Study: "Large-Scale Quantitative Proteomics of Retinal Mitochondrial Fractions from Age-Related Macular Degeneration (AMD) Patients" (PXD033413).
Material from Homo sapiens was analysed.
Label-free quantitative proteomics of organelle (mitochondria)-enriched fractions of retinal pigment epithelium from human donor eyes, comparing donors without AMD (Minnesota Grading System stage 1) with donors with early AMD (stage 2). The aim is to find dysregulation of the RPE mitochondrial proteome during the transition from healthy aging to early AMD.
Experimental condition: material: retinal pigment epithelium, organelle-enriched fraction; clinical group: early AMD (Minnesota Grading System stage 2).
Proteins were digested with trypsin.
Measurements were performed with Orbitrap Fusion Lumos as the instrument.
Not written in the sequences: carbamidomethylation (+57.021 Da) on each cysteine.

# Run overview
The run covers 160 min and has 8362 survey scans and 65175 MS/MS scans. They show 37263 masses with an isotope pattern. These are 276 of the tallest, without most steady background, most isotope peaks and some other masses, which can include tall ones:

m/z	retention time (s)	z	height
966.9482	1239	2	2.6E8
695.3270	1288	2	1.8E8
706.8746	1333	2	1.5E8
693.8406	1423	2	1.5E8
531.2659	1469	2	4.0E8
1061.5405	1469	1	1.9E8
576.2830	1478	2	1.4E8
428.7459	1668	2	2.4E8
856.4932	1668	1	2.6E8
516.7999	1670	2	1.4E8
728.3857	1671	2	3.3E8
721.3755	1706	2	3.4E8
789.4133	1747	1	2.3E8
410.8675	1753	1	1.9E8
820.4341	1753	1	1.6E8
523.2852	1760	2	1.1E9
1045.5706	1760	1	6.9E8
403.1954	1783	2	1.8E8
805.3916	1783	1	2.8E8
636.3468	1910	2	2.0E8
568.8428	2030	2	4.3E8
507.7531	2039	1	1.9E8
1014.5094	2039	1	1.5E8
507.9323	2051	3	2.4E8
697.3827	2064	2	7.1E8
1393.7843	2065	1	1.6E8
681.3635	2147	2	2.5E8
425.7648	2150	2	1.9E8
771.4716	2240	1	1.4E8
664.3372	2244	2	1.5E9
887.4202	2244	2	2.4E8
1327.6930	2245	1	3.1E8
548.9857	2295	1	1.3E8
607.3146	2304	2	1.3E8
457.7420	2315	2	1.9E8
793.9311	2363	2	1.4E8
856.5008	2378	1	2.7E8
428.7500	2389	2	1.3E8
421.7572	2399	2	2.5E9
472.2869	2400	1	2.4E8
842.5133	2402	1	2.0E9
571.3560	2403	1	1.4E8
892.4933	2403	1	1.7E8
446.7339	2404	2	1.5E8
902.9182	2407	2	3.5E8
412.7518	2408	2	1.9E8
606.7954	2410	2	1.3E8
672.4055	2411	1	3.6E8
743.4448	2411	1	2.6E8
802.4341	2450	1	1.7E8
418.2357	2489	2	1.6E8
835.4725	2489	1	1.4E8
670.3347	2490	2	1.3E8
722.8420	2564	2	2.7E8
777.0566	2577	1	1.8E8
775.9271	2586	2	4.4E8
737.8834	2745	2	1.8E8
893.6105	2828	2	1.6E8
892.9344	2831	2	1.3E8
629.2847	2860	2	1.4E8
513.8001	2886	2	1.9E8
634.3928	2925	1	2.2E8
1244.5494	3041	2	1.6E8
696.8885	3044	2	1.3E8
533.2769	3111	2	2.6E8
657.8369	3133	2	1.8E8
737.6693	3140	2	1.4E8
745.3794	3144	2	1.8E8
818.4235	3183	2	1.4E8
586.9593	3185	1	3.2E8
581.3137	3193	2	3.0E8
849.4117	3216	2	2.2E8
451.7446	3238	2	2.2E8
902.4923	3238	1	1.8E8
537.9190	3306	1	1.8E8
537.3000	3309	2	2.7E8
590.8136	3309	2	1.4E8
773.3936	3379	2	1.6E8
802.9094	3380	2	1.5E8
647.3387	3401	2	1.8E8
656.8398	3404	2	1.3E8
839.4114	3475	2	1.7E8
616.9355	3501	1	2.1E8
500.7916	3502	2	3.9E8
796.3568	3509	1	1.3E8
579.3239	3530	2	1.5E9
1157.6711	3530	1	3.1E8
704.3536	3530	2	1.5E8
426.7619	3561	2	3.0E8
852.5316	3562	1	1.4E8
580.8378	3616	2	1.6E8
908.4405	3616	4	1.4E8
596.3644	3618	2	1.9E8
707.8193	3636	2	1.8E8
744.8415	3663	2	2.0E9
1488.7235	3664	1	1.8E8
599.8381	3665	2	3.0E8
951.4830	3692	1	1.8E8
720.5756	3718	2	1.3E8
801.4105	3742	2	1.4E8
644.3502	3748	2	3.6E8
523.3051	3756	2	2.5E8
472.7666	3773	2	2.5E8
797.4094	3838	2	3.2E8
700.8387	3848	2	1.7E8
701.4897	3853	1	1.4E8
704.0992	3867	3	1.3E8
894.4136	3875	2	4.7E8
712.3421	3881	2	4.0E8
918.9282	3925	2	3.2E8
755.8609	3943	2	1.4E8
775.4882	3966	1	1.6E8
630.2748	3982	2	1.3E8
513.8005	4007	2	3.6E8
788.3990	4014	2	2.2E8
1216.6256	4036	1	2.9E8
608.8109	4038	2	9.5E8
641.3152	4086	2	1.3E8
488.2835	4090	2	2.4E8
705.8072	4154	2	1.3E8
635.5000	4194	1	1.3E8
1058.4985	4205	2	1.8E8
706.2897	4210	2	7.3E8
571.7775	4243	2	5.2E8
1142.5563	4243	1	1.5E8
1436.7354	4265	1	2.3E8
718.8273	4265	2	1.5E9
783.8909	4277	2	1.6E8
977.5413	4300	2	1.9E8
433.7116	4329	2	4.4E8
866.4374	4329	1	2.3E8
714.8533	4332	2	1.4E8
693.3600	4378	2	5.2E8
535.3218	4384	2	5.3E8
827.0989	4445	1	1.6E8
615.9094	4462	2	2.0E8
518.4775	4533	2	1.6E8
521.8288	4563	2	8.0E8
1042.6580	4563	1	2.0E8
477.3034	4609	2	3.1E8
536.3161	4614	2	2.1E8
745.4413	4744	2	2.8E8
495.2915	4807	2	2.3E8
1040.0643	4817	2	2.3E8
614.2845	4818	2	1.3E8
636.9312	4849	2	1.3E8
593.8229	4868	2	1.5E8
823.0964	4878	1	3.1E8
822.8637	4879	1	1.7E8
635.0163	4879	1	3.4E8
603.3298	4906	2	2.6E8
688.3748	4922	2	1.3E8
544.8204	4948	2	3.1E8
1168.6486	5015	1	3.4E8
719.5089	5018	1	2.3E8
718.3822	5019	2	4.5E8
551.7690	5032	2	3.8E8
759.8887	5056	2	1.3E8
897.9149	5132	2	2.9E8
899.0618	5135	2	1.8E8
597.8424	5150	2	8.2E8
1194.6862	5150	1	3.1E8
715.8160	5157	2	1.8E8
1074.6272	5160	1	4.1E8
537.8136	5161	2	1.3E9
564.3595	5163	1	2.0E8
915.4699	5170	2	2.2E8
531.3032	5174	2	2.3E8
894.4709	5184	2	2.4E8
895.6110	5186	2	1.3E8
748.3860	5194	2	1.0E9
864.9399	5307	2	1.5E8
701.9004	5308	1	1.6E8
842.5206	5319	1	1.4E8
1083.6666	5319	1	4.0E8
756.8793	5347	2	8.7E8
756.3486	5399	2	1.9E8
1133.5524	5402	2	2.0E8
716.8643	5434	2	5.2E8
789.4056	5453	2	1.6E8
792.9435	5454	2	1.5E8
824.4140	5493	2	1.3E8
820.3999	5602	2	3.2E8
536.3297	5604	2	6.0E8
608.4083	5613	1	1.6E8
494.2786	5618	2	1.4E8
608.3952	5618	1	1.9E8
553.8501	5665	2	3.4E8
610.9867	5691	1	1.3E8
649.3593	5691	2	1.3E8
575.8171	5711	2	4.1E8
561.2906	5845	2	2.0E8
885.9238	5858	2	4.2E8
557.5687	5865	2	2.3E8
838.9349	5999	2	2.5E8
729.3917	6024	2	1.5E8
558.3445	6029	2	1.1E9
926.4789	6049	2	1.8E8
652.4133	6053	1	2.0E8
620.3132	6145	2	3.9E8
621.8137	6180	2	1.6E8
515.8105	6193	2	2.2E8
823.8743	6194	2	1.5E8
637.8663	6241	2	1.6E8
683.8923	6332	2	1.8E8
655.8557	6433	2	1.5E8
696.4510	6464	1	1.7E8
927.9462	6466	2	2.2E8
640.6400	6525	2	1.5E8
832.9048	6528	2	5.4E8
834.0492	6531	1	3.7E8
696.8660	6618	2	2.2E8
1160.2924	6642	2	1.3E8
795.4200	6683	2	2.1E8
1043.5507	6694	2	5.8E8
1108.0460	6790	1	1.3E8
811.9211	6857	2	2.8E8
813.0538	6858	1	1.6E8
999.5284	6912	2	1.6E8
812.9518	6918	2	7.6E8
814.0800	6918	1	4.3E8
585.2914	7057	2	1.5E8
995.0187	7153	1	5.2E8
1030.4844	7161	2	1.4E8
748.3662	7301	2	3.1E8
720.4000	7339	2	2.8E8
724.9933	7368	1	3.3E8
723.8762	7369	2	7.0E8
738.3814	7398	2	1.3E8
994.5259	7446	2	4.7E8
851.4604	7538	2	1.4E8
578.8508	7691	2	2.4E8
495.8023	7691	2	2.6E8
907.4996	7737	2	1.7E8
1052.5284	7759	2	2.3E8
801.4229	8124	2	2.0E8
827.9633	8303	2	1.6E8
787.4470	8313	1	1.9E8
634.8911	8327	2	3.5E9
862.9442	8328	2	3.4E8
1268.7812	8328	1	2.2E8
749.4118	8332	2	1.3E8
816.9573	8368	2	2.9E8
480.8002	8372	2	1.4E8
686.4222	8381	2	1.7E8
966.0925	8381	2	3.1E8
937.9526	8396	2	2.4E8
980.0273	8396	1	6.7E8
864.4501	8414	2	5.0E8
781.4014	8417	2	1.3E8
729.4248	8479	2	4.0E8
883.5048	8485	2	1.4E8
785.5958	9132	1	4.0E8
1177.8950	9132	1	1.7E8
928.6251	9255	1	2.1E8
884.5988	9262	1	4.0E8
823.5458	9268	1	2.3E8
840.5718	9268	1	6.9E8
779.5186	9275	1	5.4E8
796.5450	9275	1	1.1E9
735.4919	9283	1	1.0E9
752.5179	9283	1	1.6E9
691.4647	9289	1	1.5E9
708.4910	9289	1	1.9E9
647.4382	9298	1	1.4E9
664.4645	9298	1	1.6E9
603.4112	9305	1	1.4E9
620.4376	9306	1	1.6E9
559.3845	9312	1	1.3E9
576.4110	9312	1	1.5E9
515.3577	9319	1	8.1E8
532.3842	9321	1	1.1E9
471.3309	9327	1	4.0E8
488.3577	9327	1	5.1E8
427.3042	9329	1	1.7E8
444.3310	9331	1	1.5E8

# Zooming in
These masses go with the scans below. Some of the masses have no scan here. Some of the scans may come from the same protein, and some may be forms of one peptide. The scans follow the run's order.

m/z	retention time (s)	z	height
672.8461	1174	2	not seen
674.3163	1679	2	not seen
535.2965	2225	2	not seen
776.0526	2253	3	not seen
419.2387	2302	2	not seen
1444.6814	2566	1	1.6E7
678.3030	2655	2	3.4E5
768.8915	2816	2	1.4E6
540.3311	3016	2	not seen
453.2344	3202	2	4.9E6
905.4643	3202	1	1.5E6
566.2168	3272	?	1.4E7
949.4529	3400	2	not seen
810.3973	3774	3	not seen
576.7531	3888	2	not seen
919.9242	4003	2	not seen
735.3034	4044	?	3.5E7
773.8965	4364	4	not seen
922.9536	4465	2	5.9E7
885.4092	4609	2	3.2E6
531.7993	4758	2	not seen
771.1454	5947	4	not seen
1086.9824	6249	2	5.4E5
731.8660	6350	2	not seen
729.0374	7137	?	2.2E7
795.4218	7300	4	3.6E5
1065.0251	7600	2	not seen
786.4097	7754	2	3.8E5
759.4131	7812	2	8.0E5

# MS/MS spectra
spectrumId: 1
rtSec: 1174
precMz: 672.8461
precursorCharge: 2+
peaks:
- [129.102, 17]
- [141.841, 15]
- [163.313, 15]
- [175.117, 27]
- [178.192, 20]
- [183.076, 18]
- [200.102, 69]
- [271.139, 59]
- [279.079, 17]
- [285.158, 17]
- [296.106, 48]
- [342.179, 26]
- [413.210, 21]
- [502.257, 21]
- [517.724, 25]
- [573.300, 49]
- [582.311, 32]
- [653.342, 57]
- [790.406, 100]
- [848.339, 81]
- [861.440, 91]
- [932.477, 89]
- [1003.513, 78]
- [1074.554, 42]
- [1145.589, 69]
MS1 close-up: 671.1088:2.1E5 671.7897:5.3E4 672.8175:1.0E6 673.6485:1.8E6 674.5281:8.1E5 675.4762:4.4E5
Ranking:
- AQAAAAAHAAQAHR	confident, 99%
Protein: Phosphatidylinositol 4-kinase type 2-alpha (PI4K2A, Q9BTU6)
Assigned peaks: y1 at 175.12 | y5 at 582.31 | y6 at 653.34 | y7 at 790.41 | y8 at 861.44 | y9 at 932.48 | y10 at 1003.51 | y10²⁺ at 502.26 | y11 at 1074.55 | y12 at 1145.59 | y12²⁺ at 573.30 | b2 at 200.10 | b3 at 271.14 | b4 at 342.18 | b5 at 413.21 | b2-NH3 at 183.08

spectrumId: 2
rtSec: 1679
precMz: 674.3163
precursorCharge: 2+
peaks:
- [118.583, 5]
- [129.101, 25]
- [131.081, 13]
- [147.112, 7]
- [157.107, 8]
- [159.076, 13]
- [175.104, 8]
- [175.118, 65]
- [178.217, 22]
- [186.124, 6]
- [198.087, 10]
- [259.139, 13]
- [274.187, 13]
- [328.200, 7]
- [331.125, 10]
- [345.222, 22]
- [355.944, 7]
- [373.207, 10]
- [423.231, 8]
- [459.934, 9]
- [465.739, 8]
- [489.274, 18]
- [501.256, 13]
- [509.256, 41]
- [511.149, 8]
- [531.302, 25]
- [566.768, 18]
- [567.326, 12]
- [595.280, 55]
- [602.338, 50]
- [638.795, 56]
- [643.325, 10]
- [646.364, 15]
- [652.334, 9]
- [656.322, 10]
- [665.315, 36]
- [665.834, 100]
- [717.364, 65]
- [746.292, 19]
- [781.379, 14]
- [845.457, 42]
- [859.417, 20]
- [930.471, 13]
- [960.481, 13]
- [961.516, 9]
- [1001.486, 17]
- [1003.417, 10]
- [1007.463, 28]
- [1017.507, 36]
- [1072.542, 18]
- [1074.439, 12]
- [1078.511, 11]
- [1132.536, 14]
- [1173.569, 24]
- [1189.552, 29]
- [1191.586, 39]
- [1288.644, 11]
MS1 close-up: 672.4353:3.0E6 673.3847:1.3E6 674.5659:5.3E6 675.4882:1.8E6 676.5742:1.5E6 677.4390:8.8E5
Ranking:
- ASGDGDKDAWAVR	confident, 99%
Protein: Aspartate aminotransferase, mitochondrial (GOT2, P00505)
Assigned peaks: y1 at 175.12 | y2 at 274.19 | y3 at 345.22 | y4 at 531.30 | y5 at 602.34 | y6 at 717.36 | y7 at 845.46 | y7²⁺ at 423.23 | y8 at 960.48 | y9 at 1017.51 | y9²⁺ at 509.26 | y10 at 1132.54 | y10²⁺ at 566.77 | y11 at 1189.55 | y11²⁺ at 595.28 | y12²⁺ at 638.80 | b2 at 159.08 | b4 at 331.13 | b8 at 746.29 | b10 at 1003.42 | b11 at 1074.44 | y1-H2O at 157.11 | y3-NH3 at 328.20 | b3-H2O at 198.09 | a2 at 131.08 | prec-H2O²⁺ at 665.32

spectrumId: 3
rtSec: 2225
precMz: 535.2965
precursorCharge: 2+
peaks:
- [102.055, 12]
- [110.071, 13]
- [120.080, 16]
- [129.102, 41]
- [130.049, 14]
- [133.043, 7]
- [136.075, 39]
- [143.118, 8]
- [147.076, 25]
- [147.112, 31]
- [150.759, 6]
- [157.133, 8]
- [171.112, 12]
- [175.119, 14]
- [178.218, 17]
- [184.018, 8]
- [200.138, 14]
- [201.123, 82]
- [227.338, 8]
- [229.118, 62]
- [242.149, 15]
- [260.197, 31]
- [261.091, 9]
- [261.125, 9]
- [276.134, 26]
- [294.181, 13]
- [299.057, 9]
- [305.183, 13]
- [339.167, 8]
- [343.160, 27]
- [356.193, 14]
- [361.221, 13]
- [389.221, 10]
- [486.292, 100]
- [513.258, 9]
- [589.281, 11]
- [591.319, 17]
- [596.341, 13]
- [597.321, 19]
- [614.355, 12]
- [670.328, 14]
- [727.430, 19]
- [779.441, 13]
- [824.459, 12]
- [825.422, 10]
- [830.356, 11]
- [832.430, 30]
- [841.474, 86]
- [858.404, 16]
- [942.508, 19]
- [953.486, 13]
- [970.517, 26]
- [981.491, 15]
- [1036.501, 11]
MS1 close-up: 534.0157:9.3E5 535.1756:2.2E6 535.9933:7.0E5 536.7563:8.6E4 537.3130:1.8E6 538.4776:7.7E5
Ranking:
- VENLQPEIK	confident, 99%
Protein: Cytochrome c oxidase assembly protein COX18, mitochondrial (COX18, Q8N8Q8)
Assigned peaks: y1 at 147.11 | y2 at 260.20 | y4 at 486.29 | y5 at 614.36 | y6 at 727.43 | y7 at 841.47 | y8 at 970.52 | b2 at 229.12 | b3 at 343.16 | y1-H2O at 129.10 | y5-H2O at 596.34 | y5-NH3 at 597.32 | y8-NH3 at 953.49 | a2 at 201.12 | internal LQ at 242.15 | internal NLQ at 356.19 | imm E at 102.06

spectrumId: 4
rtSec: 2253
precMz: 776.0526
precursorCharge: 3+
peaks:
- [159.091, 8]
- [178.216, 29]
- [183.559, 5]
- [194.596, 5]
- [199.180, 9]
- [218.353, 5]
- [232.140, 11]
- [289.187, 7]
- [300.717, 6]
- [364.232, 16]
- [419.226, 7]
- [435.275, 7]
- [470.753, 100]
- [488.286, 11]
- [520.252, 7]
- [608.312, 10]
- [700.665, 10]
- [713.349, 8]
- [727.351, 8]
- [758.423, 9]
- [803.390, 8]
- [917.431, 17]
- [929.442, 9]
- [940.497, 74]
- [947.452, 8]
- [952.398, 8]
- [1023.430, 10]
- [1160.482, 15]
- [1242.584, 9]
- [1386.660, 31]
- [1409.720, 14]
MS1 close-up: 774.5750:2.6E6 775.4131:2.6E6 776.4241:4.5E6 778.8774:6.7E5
Ranking:
- LLHACAHNPTGVDPRPEQWK	probable, 90%
Protein: Aspartate aminotransferase, mitochondrial (GOT2, P00505)
Assigned peaks: y7 at 940.50 | y7²⁺ at 470.75 | y12 at 1409.72 | y18³⁺ at 700.67 | b3 at 364.23 | b4 at 435.28 | b7 at 803.39 | b8 at 917.43 | b13 at 1386.66 | a2 at 199.18 | internal PRPEQ at 608.31 | imm W at 159.09

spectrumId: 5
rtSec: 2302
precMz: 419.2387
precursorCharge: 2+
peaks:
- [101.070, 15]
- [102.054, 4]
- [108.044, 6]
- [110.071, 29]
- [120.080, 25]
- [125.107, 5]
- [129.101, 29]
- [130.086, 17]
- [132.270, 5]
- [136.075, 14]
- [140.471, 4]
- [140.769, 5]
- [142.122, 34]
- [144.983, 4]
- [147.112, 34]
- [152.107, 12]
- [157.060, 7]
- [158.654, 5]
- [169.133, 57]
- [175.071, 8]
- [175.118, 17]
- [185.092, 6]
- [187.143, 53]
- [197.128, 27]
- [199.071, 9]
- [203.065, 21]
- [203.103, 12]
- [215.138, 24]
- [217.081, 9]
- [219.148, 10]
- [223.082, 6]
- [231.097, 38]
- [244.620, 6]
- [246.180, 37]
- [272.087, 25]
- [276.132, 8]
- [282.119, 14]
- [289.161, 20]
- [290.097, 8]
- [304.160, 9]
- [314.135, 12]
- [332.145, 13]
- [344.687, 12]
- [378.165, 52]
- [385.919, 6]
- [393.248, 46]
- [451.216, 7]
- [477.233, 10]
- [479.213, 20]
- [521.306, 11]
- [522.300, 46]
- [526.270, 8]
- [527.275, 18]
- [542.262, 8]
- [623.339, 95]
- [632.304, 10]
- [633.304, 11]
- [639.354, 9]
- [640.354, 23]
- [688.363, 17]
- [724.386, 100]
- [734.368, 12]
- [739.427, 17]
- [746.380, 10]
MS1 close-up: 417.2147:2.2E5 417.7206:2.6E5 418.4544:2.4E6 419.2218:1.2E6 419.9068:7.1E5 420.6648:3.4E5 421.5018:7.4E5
Ranking:
- LTTEFVK	confident, 99%
Protein: Mannosyl-oligosaccharide glucosidase (MOGS, Q13724)
Assigned peaks: y1 at 147.11 | y2 at 246.18 | y3 at 393.25 | y5 at 623.34 | y6 at 724.39 | b2 at 215.14 | y1-H2O at 129.10 | y1-NH3 at 130.09 | b2-H2O at 197.13 | a2 at 187.14 | internal TT-H2O at 185.09 | internal TT at 203.10 | internal TE at 231.10 | internal TTE-H2O at 314.14 | internal TTE at 332.15 | internal TEF at 378.17 | internal TEFV at 477.23 | internal TTEF at 479.21 | imm E at 102.05 | imm F at 120.08

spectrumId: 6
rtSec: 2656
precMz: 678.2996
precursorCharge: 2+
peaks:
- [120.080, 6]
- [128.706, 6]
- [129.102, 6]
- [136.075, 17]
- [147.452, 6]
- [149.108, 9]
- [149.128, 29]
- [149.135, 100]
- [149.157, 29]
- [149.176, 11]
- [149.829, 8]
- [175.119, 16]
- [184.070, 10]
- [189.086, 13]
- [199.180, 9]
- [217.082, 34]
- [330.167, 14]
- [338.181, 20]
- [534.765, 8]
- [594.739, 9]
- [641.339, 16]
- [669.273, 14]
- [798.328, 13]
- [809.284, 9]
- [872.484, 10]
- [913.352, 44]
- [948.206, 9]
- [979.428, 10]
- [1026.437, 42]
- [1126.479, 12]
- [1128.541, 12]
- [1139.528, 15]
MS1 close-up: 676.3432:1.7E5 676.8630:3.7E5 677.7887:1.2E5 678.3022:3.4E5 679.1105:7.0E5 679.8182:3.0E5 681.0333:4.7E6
Ranking:
- SEILDESEDYR	confident, 99%
Protein: Metal transporter CNNM3 (CNNM3, Q8NE01)
Assigned peaks: y1 at 175.12 | y2 at 338.18 | y6 at 798.33 | y7 at 913.35 | y8 at 1026.44 | y9 at 1139.53 | b2 at 217.08 | b3 at 330.17 | a2 at 189.09 | imm Y at 136.08

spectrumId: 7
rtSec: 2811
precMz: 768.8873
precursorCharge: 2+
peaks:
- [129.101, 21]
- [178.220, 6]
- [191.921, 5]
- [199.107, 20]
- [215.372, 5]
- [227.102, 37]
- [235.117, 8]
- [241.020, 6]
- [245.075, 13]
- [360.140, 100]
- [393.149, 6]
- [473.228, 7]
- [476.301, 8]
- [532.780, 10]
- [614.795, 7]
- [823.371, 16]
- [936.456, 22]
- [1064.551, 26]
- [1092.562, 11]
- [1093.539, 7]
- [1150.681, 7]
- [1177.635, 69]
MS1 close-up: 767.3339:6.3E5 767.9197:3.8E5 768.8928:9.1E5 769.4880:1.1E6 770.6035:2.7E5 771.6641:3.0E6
Ranking:
- IKPHLMSQELPED	likely, 80%
Protein: Protein disulfide-isomerase (P4HB, P07237), if the peptide is right
Assigned peaks: y3 at 360.14 | y4 at 473.23 | b4 at 476.30 | b9 at 1064.55 | b9²⁺ at 532.78 | b10 at 1177.64 | y2-H2O at 245.08 | internal PE-CO at 199.11 | internal PE at 227.10 | internal PH at 235.12

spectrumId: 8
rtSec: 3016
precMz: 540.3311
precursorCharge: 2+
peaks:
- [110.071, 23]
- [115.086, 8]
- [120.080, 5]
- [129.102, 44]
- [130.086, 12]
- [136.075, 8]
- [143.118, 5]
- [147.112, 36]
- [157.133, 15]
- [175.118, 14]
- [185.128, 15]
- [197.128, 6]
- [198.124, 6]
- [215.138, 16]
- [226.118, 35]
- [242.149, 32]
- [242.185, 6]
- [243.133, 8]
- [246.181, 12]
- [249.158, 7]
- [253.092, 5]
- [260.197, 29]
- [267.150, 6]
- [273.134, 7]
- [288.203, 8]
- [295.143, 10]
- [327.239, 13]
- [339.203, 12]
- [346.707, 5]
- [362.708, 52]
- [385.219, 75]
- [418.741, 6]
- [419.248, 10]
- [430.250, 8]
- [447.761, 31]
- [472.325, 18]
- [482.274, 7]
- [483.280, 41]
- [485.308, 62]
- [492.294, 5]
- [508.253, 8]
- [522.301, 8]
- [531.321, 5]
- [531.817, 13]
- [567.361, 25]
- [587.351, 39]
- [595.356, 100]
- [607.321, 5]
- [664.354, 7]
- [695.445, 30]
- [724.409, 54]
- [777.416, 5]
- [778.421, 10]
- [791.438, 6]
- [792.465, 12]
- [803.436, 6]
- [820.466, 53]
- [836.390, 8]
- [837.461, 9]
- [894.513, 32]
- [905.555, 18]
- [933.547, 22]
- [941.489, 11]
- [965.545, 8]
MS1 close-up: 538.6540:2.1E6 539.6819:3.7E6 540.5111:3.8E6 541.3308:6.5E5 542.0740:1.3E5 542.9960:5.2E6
Ranking:
- RLDPIPQLK	confident, 99%
Protein: Store-operated calcium entry-associated regulatory factor (SARAF, Q96BY9)
Assigned peaks: y1 at 147.11 | y2 at 260.20 | y4 at 485.31 | y6 at 695.45 | b3 at 385.22 | b4 at 482.27 | b5 at 595.36 | b6²⁺ at 346.71 | b7 at 820.47 | b8 at 933.55 | y1-H2O at 129.10 | y1-NH3 at 130.09 | y2-H2O at 242.19 | y7-H2O at 792.47 | b7-NH3 at 803.44 | a5 at 567.36 | a8 at 905.56 | prec-H2O²⁺ at 531.32 | prec-NH3²⁺ at 531.82 | internal IPQ at 339.20
Further peaks fit a co-eluting peptide: LAGLHDAILR, 2+, precursor 539.82. Ions: y1 at 175.12 | b2 at 185.13 | b3 at 242.15 | y2 at 288.20 | y4 at 472.33 | b5 at 492.29 | y5 at 587.35 | b6 at 607.32 | y6 at 724.41 | b8 at 791.44 | y8 at 894.51 | y9 at 965.55

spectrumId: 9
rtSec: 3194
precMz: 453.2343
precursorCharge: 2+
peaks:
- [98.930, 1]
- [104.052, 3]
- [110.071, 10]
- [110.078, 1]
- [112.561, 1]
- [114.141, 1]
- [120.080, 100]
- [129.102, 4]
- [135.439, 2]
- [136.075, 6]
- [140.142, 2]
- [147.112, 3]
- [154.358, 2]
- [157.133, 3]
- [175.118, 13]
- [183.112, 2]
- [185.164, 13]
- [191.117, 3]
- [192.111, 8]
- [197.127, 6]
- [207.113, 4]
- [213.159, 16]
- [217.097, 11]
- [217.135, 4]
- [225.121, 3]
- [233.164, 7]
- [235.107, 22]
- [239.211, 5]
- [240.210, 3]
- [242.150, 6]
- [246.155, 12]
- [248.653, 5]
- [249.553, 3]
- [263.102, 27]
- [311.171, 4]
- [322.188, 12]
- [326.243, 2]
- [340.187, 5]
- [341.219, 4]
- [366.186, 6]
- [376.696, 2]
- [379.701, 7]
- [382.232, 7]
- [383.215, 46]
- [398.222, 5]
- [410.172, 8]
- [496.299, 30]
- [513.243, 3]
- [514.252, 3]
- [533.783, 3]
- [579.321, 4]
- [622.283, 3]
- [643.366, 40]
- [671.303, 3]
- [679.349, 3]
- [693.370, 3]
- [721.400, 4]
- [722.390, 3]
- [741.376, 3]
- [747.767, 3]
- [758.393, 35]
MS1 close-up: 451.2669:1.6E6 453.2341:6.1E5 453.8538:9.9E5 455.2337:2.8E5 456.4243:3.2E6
Ranking:
- FDFLHAR	confident, 99%
Protein: Cytochrome b-c1 complex subunit 6, mitochondrial (UQCRH, P07919)
Assigned peaks: y1 at 175.12 | y2 at 246.16 | y3 at 383.22 | y4 at 496.30 | y4²⁺ at 248.65 | y5 at 643.37 | y5²⁺ at 322.19 | y6 at 758.39 | y6²⁺ at 379.70 | b2 at 263.10 | b3 at 410.17 | a2 at 235.11 | internal DFLH at 513.24 | imm H at 110.07 | imm F at 120.08

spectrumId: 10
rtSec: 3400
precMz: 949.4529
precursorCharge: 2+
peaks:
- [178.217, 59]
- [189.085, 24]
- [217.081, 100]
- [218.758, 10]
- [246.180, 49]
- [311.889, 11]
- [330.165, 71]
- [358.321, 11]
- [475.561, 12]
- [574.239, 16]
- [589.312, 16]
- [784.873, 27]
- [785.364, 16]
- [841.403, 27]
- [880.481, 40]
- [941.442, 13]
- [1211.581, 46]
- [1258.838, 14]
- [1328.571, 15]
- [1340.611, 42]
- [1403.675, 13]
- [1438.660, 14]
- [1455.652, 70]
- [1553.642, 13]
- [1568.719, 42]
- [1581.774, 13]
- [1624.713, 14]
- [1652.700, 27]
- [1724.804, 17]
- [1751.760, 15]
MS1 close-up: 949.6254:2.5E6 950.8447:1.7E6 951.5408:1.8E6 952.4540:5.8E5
Compared with scan 6, this peptide measures about 542.31 Da heavier. Shared peaks include scan 6's b2 and b3. Shifted by that mass: scan 6's y2 to 880.48 (y7 here), y6 to 1340.61 (y11 here), y7 to 1455.65 (y12 here), y8 to 1568.72 (y13 here).
Ranking:
- SEILDESEDYRDTVVK	confident, 99%
Protein: Metal transporter CNNM3 (CNNM3, Q8NE01)
Assigned peaks: y2 at 246.18 | y7 at 880.48 | y10 at 1211.58 | y11 at 1340.61 | y12 at 1455.65 | y13 at 1568.72 | y13²⁺ at 784.87 | y14²⁺ at 841.40 | b2 at 217.08 | b3 at 330.17 | b13 at 1553.64 | b14 at 1652.70 | b15 at 1751.76 | y12-NH3 at 1438.66 | a2 at 189.09 | a14 at 1624.71

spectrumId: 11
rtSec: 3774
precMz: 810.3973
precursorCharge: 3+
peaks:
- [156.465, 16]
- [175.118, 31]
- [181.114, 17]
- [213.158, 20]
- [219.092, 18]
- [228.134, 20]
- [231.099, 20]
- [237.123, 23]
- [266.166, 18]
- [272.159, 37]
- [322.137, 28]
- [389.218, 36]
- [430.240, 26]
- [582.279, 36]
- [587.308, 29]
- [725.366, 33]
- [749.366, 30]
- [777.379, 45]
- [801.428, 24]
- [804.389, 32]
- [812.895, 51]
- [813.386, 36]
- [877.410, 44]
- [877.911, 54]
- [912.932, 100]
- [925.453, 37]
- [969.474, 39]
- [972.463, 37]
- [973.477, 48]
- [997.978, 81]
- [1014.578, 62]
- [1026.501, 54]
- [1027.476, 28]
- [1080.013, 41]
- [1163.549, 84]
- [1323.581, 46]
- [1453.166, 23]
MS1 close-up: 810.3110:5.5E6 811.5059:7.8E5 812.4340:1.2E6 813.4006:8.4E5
Ranking:
- LGTYGLAEAGGYLHTAEGTHSPAR	confident, 99%
Protein: Solute carrier family 25 member 35 (SLC25A35, Q3KQZ1)
Assigned peaks: y1 at 175.12 | y4 at 430.24 | y7 at 725.37 | y9 at 925.45 | y10 at 1026.50 | y11 at 1163.55 | y11²⁺ at 582.28 | y15²⁺ at 777.38 | y16²⁺ at 812.90 | y17²⁺ at 877.41 | y18²⁺ at 912.93 | y19²⁺ at 969.47 | y20²⁺ at 997.98 | b3 at 272.16 | prec-H2O³⁺ at 804.39 | internal GTY at 322.14 | y17²⁺ iso1 at 877.91

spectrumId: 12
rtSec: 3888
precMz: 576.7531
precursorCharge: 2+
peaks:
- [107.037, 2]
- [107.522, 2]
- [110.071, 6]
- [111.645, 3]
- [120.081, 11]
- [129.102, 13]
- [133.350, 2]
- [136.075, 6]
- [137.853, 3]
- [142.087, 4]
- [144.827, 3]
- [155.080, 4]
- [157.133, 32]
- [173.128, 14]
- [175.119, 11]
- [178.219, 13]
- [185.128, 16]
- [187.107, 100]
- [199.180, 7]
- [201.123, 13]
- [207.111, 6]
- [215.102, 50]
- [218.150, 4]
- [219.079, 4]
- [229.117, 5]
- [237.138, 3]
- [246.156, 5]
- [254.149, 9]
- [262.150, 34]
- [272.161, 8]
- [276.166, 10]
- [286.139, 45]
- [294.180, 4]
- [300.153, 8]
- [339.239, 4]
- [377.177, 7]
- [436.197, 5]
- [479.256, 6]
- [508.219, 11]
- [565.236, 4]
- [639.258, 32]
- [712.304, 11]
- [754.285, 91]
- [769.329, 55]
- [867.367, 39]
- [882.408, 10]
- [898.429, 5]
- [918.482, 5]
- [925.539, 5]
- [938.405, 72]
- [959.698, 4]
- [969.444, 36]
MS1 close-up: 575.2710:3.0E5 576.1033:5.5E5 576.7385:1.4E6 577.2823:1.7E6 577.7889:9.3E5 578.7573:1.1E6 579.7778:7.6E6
Ranking:
- DVAIDMMDSR	confident, 99%
Protein: Syntaxin-5 (STX5, Q13190)
Assigned peaks: y1 at 175.12 | y2 at 262.15 | y3 at 377.18 | y4 at 508.22 | y5 at 639.26 | y6 at 754.29 | y7 at 867.37 | y8 at 938.41 | b2 at 215.10 | b3 at 286.14 | a2 at 187.11 | internal AI-CO at 157.13 | internal AI at 185.13 | internal ID-CO at 201.12 | internal ID at 229.12 | internal AID at 300.15

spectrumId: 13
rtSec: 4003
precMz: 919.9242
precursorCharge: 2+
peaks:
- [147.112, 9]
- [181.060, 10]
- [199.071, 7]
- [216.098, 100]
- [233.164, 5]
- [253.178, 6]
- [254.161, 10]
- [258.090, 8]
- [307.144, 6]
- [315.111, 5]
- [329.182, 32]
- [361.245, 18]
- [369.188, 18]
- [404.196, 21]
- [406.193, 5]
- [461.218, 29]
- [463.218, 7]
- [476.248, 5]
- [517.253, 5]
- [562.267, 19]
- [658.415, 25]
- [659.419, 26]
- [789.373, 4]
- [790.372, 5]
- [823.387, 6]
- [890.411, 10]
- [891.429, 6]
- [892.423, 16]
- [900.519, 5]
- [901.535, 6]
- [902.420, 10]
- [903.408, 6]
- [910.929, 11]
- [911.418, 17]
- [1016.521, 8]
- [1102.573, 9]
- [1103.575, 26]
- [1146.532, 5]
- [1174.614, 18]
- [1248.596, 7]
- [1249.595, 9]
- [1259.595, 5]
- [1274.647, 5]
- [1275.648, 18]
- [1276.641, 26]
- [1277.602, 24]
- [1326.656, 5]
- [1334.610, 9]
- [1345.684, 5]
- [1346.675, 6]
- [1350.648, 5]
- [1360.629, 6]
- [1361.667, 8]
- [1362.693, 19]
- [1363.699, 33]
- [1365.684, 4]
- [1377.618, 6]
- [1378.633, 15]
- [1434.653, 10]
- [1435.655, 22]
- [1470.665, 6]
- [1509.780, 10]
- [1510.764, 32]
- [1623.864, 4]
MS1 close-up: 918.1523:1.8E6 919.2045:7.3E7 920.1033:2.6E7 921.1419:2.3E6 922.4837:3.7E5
Ranking:
- FVQSEAQQERCSQNK	likely, 70%
Protein: Cell division cycle 7-related protein kinase (CDC7, O00311), if the peptide is right
Assigned peaks: y1 at 147.11 | y4 at 476.25 | y7²⁺ at 461.22 | y10 at 1248.60 | y11 at 1377.62 | b7 at 790.37 | y7-H2O at 903.41 | prec-H2O²⁺ at 910.93 | prec-NH3²⁺ at 911.42 | y10 iso1 at 1249.60
Further peaks fit a co-eluting peptide: SQIFSTASDNQPTVTIK, 2+, precursor 918.97. Ions: b2 at 216.10 | b3 at 329.18 | y3 at 361.25 | y6 at 658.42 | y8 at 900.52 | y10 at 1102.57

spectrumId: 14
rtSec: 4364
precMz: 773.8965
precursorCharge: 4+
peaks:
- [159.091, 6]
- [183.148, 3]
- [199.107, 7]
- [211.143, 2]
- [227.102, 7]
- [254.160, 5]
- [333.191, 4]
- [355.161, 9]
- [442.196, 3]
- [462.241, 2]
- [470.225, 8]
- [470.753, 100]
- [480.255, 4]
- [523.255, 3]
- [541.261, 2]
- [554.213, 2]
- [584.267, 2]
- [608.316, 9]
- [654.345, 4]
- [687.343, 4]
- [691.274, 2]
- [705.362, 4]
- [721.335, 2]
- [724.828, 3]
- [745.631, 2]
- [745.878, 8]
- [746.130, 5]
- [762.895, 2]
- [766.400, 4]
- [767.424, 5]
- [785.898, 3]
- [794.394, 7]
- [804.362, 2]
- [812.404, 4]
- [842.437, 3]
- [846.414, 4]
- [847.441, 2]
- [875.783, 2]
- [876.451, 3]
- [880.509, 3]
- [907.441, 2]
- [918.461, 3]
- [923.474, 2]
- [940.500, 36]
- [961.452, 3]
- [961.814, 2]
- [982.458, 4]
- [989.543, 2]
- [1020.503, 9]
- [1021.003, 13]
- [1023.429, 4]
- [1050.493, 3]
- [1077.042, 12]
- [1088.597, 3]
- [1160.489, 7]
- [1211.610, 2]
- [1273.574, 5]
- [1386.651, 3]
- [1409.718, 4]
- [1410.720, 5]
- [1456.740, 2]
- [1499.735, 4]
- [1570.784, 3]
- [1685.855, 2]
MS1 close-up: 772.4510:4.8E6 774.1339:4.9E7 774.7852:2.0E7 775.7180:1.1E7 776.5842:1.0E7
Against scan 4, the neutral mass is about 766.42 Da heavier. Recurring here: that scan's y7, y7²⁺ and y12.
Ranking:
- IPEQSVLLLHACAHNPTGVDPRPEQWK	probable, 90%
Protein: Aspartate aminotransferase, mitochondrial (GOT2, P00505)
Assigned peaks: y2 at 333.19 | y5 at 687.34 | y7 at 940.50 | y7²⁺ at 470.75 | y10 at 1211.61 | y12 at 1409.72 | y12²⁺ at 705.36 | y18²⁺ at 1050.49 | y23³⁺ at 875.78 | y24³⁺ at 918.46 | y26⁴⁺ at 745.63 | b2 at 211.14 | b6 at 654.35 | b7 at 767.42 | b8 at 880.51 | b15²⁺ at 842.44 | b20²⁺ at 1077.04 | y7-NH3 at 923.47 | y7-NH3²⁺ at 462.24 | a2 at 183.15 | internal PT at 199.11 | internal PE at 227.10 | internal PR at 254.16 | internal PEQ at 355.16 | internal PEQS at 442.20 | internal PTGVD at 470.23 | internal PRPE at 480.26 | internal PEQSV at 541.26 | internal PRPEQ at 608.32 | internal PRPEQW at 794.39 | imm W at 159.09 | y26⁴⁺ iso1 at 745.88 | y26⁴⁺ iso2 at 746.13 | y12 iso1 at 1410.72

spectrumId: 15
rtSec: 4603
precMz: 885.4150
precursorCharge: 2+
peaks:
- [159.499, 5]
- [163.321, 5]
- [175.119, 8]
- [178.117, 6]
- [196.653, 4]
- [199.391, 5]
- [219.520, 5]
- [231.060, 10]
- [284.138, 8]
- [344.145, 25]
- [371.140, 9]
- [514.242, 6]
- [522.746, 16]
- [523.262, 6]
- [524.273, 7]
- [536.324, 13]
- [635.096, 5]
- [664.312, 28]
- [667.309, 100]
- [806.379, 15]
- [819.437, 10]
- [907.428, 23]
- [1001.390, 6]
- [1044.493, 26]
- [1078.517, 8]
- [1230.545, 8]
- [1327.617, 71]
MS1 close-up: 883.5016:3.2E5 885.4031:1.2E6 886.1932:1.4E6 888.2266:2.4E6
Ranking:
- DDIVPWHTSMQVADR	confident, 99%
Protein: Palmitoyl-protein thioesterase ABHD10, mitochondrial (ABHD10, Q9NUJ1)
Assigned peaks: y1 at 175.12 | y7 at 806.38 | y8 at 907.43 | y9 at 1044.49 | y9²⁺ at 522.75 | y11 at 1327.62 | y11²⁺ at 664.31 | b2 at 231.06 | b3 at 344.15 | internal PW at 284.14

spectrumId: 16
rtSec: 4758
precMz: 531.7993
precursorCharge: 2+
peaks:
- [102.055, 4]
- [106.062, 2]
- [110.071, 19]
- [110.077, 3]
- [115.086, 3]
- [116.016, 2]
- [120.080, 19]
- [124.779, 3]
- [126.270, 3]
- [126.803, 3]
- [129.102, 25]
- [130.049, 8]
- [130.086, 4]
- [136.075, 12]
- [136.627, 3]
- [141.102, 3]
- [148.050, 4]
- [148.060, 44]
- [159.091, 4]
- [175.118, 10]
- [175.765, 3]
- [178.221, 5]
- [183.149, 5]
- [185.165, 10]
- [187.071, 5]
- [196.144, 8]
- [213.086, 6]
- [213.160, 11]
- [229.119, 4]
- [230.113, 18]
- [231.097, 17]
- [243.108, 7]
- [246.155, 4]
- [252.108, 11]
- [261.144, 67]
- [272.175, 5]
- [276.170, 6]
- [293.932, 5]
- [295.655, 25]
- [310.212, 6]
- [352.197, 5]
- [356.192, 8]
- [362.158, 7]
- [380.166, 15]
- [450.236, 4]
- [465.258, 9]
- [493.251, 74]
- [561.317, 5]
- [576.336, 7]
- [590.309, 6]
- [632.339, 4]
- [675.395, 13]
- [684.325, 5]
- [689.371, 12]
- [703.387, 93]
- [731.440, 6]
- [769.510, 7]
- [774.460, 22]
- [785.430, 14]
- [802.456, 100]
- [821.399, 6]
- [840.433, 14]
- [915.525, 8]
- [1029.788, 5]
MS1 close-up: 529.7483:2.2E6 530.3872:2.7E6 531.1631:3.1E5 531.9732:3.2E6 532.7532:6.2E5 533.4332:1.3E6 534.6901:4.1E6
Ranking:
- HNQLPLVIE	confident, 99%
Protein: Protein disulfide-isomerase (P4HB, P07237)
Assigned peaks: y1 at 148.06 | y2 at 261.14 | b2 at 252.11 | b3 at 380.17 | b4 at 493.25 | b5 at 590.31 | b5²⁺ at 295.66 | b6 at 703.39 | b6²⁺ at 352.20 | b7 at 802.46 | y1-H2O at 130.05 | b3-H2O at 362.16 | b7-NH3 at 785.43 | a4 at 465.26 | a6 at 675.40 | a7 at 774.46 | internal LV-CO at 185.17 | internal LV at 213.16 | internal NQ at 243.11 | internal PLV at 310.21 | internal NQL at 356.19 | imm E at 102.06 | imm H at 110.07

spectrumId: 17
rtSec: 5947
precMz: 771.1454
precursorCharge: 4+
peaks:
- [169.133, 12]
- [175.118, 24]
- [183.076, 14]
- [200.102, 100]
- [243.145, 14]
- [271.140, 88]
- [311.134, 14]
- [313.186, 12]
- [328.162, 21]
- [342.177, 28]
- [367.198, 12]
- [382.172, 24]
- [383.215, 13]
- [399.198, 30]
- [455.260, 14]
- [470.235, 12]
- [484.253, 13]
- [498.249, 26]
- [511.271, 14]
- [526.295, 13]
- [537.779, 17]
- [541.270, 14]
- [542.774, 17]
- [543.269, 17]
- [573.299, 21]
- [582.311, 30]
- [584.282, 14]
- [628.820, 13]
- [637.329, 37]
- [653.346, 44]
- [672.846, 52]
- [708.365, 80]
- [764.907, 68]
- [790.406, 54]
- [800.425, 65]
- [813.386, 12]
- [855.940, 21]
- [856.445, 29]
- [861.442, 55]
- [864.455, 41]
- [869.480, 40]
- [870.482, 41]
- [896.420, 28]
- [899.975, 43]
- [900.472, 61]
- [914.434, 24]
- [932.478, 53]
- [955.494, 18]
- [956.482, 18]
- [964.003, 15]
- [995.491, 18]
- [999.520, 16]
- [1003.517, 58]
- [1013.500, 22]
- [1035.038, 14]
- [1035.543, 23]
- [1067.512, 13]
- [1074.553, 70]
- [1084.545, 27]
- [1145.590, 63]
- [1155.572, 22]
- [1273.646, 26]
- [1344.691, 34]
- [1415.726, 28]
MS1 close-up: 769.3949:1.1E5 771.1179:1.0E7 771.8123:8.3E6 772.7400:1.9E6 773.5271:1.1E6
Relative to scan 1, this peptide measures about 1736.87 Da heavier. Shared peaks include scan 1's y6, y7, y8, y9, y10, y11, y12 and y12²⁺.
Ranking:
- GAAAQGQTQTVAAQAQALAAQAAAAAHAAQAHR	confident, 99%
Protein: Phosphatidylinositol 4-kinase type 2-alpha (PI4K2A, Q9BTU6)
Assigned peaks: y1 at 175.12 | y3 at 383.22 | y4 at 511.27 | y5 at 582.31 | y6 at 653.35 | y7 at 790.41 | y8 at 861.44 | y9 at 932.48 | y10 at 1003.52 | y11 at 1074.55 | y11²⁺ at 537.78 | y12 at 1145.59 | y12²⁺ at 573.30 | y13 at 1273.65 | y13²⁺ at 637.33 | y14 at 1344.69 | y14²⁺ at 672.85 | y15 at 1415.73 | y15²⁺ at 708.37 | y16²⁺ at 764.91 | y17²⁺ at 800.43 | y18²⁺ at 864.46 | y19²⁺ at 899.98 | y20²⁺ at 964.00 | y21²⁺ at 999.52 | y22²⁺ at 1035.04 | b3 at 200.10 | b4 at 271.14 | b5 at 399.20 | b7 at 584.28 | b9 at 813.39 | b10 at 914.43 | b11 at 1013.50 | b12 at 1084.55 | b13 at 1155.57 | y13-NH3²⁺ at 628.82 | y18-NH3²⁺ at 855.94 | y20-NH3²⁺ at 955.49 | b5-NH3 at 382.17 | b10-H2O at 896.42 | b11-H2O at 995.49 | b12-NH3 at 1067.51 | a4 at 243.15 | internal QAL at 313.19 | internal QAQ at 328.16 | internal AAAQ at 342.18 | y18-NH3²⁺ iso1 at 856.45 | y19²⁺ iso1 at 900.47 | y22²⁺ iso1 at 1035.54

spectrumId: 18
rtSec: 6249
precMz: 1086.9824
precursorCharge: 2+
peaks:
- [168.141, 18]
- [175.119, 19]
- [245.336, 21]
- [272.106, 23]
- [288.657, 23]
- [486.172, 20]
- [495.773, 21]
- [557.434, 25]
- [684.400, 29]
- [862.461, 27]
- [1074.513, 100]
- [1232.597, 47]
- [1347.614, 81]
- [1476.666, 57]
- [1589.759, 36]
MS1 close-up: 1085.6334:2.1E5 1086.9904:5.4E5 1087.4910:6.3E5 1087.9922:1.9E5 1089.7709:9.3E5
Ranking:
- ASMMYLEN[Deamidated]GTPDTAAMALER	probable, 90%
Protein: Gamma-soluble NSF attachment protein (NAPG, Q99747)
Assigned peaks: y1 at 175.12 | y8 at 862.46 | y10 at 1074.51 | y12 at 1232.60 | y13 at 1347.61 | y14 at 1476.67 | y15 at 1589.76 | b3-H2O at 272.11

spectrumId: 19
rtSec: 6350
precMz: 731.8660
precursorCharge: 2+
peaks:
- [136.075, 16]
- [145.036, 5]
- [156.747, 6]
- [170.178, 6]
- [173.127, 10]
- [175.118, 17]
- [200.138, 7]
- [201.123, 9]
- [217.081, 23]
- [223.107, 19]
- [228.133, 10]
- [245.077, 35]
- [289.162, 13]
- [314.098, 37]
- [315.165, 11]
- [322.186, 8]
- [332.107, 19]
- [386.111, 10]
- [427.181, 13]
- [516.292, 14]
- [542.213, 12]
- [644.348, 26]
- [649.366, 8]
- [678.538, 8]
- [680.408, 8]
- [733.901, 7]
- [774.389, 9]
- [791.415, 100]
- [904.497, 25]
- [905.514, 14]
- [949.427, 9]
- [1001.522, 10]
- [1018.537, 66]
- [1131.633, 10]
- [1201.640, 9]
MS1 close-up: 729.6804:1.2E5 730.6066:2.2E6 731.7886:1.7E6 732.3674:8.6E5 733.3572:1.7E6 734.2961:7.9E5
Ranking:
- DESLNIFQNLNR	confident, 99%
Protein: Rod cGMP-specific 3',5'-cyclic phosphodiesterase subunit alpha (PDE6A, P16499)
Assigned peaks: y1 at 175.12 | y2 at 289.16 | y4 at 516.29 | y5 at 644.35 | y6 at 791.42 | y7 at 904.50 | y8 at 1018.54 | y9 at 1131.63 | b2 at 245.08 | b3 at 332.11 | y6-NH3 at 774.39 | y8-NH3 at 1001.52 | y10-NH3 at 1201.64 | b3-H2O at 314.10 | b4-H2O at 427.18 | b5-NH3 at 542.21 | a2 at 217.08 | internal SL-CO at 173.13 | internal LN-CO at 200.14 | internal SL at 201.12 | internal LN at 228.13 | internal SLN at 315.17

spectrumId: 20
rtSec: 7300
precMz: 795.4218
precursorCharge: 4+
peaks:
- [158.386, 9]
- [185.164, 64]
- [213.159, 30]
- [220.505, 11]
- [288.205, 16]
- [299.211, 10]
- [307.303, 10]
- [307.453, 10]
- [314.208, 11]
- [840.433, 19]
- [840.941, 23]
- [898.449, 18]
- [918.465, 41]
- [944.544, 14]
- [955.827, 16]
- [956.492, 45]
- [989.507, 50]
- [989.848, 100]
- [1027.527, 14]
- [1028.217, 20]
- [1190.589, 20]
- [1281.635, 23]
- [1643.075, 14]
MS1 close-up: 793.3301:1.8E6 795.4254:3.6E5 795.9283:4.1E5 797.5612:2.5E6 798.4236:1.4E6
Ranking:
- VLTLSERPLDFLDLERPPTTPQNEEIR	possible, 60%
Protein: Mitochondrial fission factor (MFF, Q9GZY8), if the peptide is right
Assigned peaks: y2 at 288.21 | y11 at 1281.64 | y14²⁺ at 840.43 | y20²⁺ at 1190.59 | y24³⁺ at 955.83 | y25³⁺ at 989.51 | b2 at 213.16 | b3 at 314.21 | a2 at 185.16 | y14²⁺ iso1 at 840.94 | y25³⁺ iso1 at 989.85

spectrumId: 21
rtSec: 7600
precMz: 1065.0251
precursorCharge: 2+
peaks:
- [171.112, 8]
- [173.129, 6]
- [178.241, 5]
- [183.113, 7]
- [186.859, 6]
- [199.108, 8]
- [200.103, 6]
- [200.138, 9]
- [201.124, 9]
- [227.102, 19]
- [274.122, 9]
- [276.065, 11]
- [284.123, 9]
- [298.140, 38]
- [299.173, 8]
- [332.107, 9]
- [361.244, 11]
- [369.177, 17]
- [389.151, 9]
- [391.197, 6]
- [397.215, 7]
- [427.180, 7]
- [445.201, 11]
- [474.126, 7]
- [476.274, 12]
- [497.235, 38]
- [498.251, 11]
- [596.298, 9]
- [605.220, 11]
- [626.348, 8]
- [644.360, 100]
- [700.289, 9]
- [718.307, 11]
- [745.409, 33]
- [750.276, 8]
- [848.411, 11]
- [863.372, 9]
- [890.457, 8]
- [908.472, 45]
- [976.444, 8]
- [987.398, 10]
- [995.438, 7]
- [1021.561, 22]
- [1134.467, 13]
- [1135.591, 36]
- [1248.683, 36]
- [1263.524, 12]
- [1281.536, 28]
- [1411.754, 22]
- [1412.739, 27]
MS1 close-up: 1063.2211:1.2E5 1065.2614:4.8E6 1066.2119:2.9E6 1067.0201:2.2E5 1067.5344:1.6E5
Ranking:
- LSEDCLYLNIYTPADLTK	confident, 99%
Protein: Liver carboxylesterase 1 (CES1, P23141) (or a close relative)
Assigned peaks: y3 at 361.24 | y4 at 476.27 | y6 at 644.36 | y7 at 745.41 | y8 at 908.47 | y9 at 1021.56 | y10 at 1135.59 | y11 at 1248.68 | y12 at 1411.75 | b2 at 201.12 | b4 at 445.20 | b5 at 605.22 | b6 at 718.31 | y6-H2O at 626.35 | y8-H2O at 890.46 | b2-H2O at 183.11 | b4-H2O at 427.18 | b6-H2O at 700.29 | b7-H2O at 863.37 | b8-H2O at 976.44 | a2 at 173.13 | internal TP-CO at 171.11 | internal TP at 199.11 | internal CL at 274.12 | internal DC at 276.07 | internal PAD at 284.12 | internal SED at 332.11 | internal DCL at 389.15 | internal YLN at 391.20

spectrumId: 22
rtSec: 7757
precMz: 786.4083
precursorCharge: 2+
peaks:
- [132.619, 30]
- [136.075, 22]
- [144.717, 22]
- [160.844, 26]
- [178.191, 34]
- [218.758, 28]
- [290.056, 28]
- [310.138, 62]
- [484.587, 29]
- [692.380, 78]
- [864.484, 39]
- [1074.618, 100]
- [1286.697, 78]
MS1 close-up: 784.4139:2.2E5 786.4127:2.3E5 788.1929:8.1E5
Ranking:
- MGPPDPILGVTEAFK	probable, 90%
Protein: Aspartate aminotransferase, mitochondrial (GOT2, P00505)
Assigned peaks: y8 at 864.48 | y10 at 1074.62 | y12 at 1286.70 | y13²⁺ at 692.38 | internal PPD at 310.14

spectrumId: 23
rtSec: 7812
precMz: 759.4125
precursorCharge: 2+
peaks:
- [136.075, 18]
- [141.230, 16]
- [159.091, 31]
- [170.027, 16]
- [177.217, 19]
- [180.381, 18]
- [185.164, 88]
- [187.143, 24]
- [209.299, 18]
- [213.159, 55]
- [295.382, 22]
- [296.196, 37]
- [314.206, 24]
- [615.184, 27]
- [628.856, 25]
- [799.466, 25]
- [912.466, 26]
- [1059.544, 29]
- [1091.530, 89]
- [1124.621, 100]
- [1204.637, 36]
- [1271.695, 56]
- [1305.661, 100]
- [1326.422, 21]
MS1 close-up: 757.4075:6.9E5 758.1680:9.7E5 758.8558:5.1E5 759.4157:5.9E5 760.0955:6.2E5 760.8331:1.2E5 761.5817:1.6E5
Ranking:
- VLTLSERPLDFLD	confident, 99%
Protein: Mitochondrial fission factor (MFF, Q9GZY8)
Assigned peaks: y9 at 1091.53 | y11 at 1305.66 | b2 at 213.16 | b3 at 314.21 | b7 at 799.47 | b10 at 1124.62 | b11 at 1271.70 | b3-H2O at 296.20 | a2 at 185.16

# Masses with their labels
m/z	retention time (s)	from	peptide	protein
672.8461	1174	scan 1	AQAAAAAHAAQAHR	PI4K2A
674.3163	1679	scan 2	ASGDGDKDAWAVR	GOT2
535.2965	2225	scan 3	VENLQPEIK	COX18
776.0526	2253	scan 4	LLHACAHNPTGVDPRPEQWK	GOT2
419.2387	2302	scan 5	LTTEFVK	MOGS
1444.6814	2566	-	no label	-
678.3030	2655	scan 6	SEILDESEDYR	CNNM3
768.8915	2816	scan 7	IKPHLMSQELPED (uncertain)	P4HB, if the peptide is right
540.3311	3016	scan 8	RLDPIPQLK	SARAF
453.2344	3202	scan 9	FDFLHAR	UQCRH
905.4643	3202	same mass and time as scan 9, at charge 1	FDFLHAR	UQCRH
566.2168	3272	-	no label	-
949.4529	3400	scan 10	SEILDESEDYRDTVVK	CNNM3
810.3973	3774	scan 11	LGTYGLAEAGGYLHTAEGTHSPAR	SLC25A35
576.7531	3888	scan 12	DVAIDMMDSR	STX5
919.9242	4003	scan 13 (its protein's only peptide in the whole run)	FVQSEAQQERCSQNK (uncertain)	CDC7, if the peptide is right (rests on one peptide)
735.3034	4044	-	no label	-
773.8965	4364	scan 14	IPEQSVLLLHACAHNPTGVDPRPEQWK	GOT2
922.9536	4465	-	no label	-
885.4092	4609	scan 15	DDIVPWHTSMQVADR	ABHD10
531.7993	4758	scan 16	HNQLPLVIE	P4HB
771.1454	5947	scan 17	GAAAQGQTQTVAAQAQALAAQAAAAAHAAQAHR	PI4K2A
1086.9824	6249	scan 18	ASMMYLEN[Deamidated]GTPDTAAMALER	NAPG
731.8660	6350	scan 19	DESLNIFQNLNR	PDE6A
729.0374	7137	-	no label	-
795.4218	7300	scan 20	VLTLSERPLDFLDLERPPTTPQNEEIR (uncertain)	MFF, if the peptide is right
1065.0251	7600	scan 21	LSEDCLYLNIYTPADLTK	CES1 (or a close relative)
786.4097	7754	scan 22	MGPPDPILGVTEAFK	GOT2
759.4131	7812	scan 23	VLTLSERPLDFLD	MFF

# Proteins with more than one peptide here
- Scans 1 and 17: 2 peptides of Phosphatidylinositol 4-kinase type 2-alpha (PI4K2A, Q9BTU6). These scans cover residues 67-99 of its 479 residues.
- Scans 2, 4, 14 and 22: 4 peptides of Aspartate aminotransferase, mitochondrial (GOT2, P00505). These scans cover residues 38-52, 201-227 and 250-262 of its 430 residues.
- Scans 6 and 10: 2 peptides of Metal transporter CNNM3 (CNNM3, Q8NE01). These scans cover residues 447-462 of its 707 residues.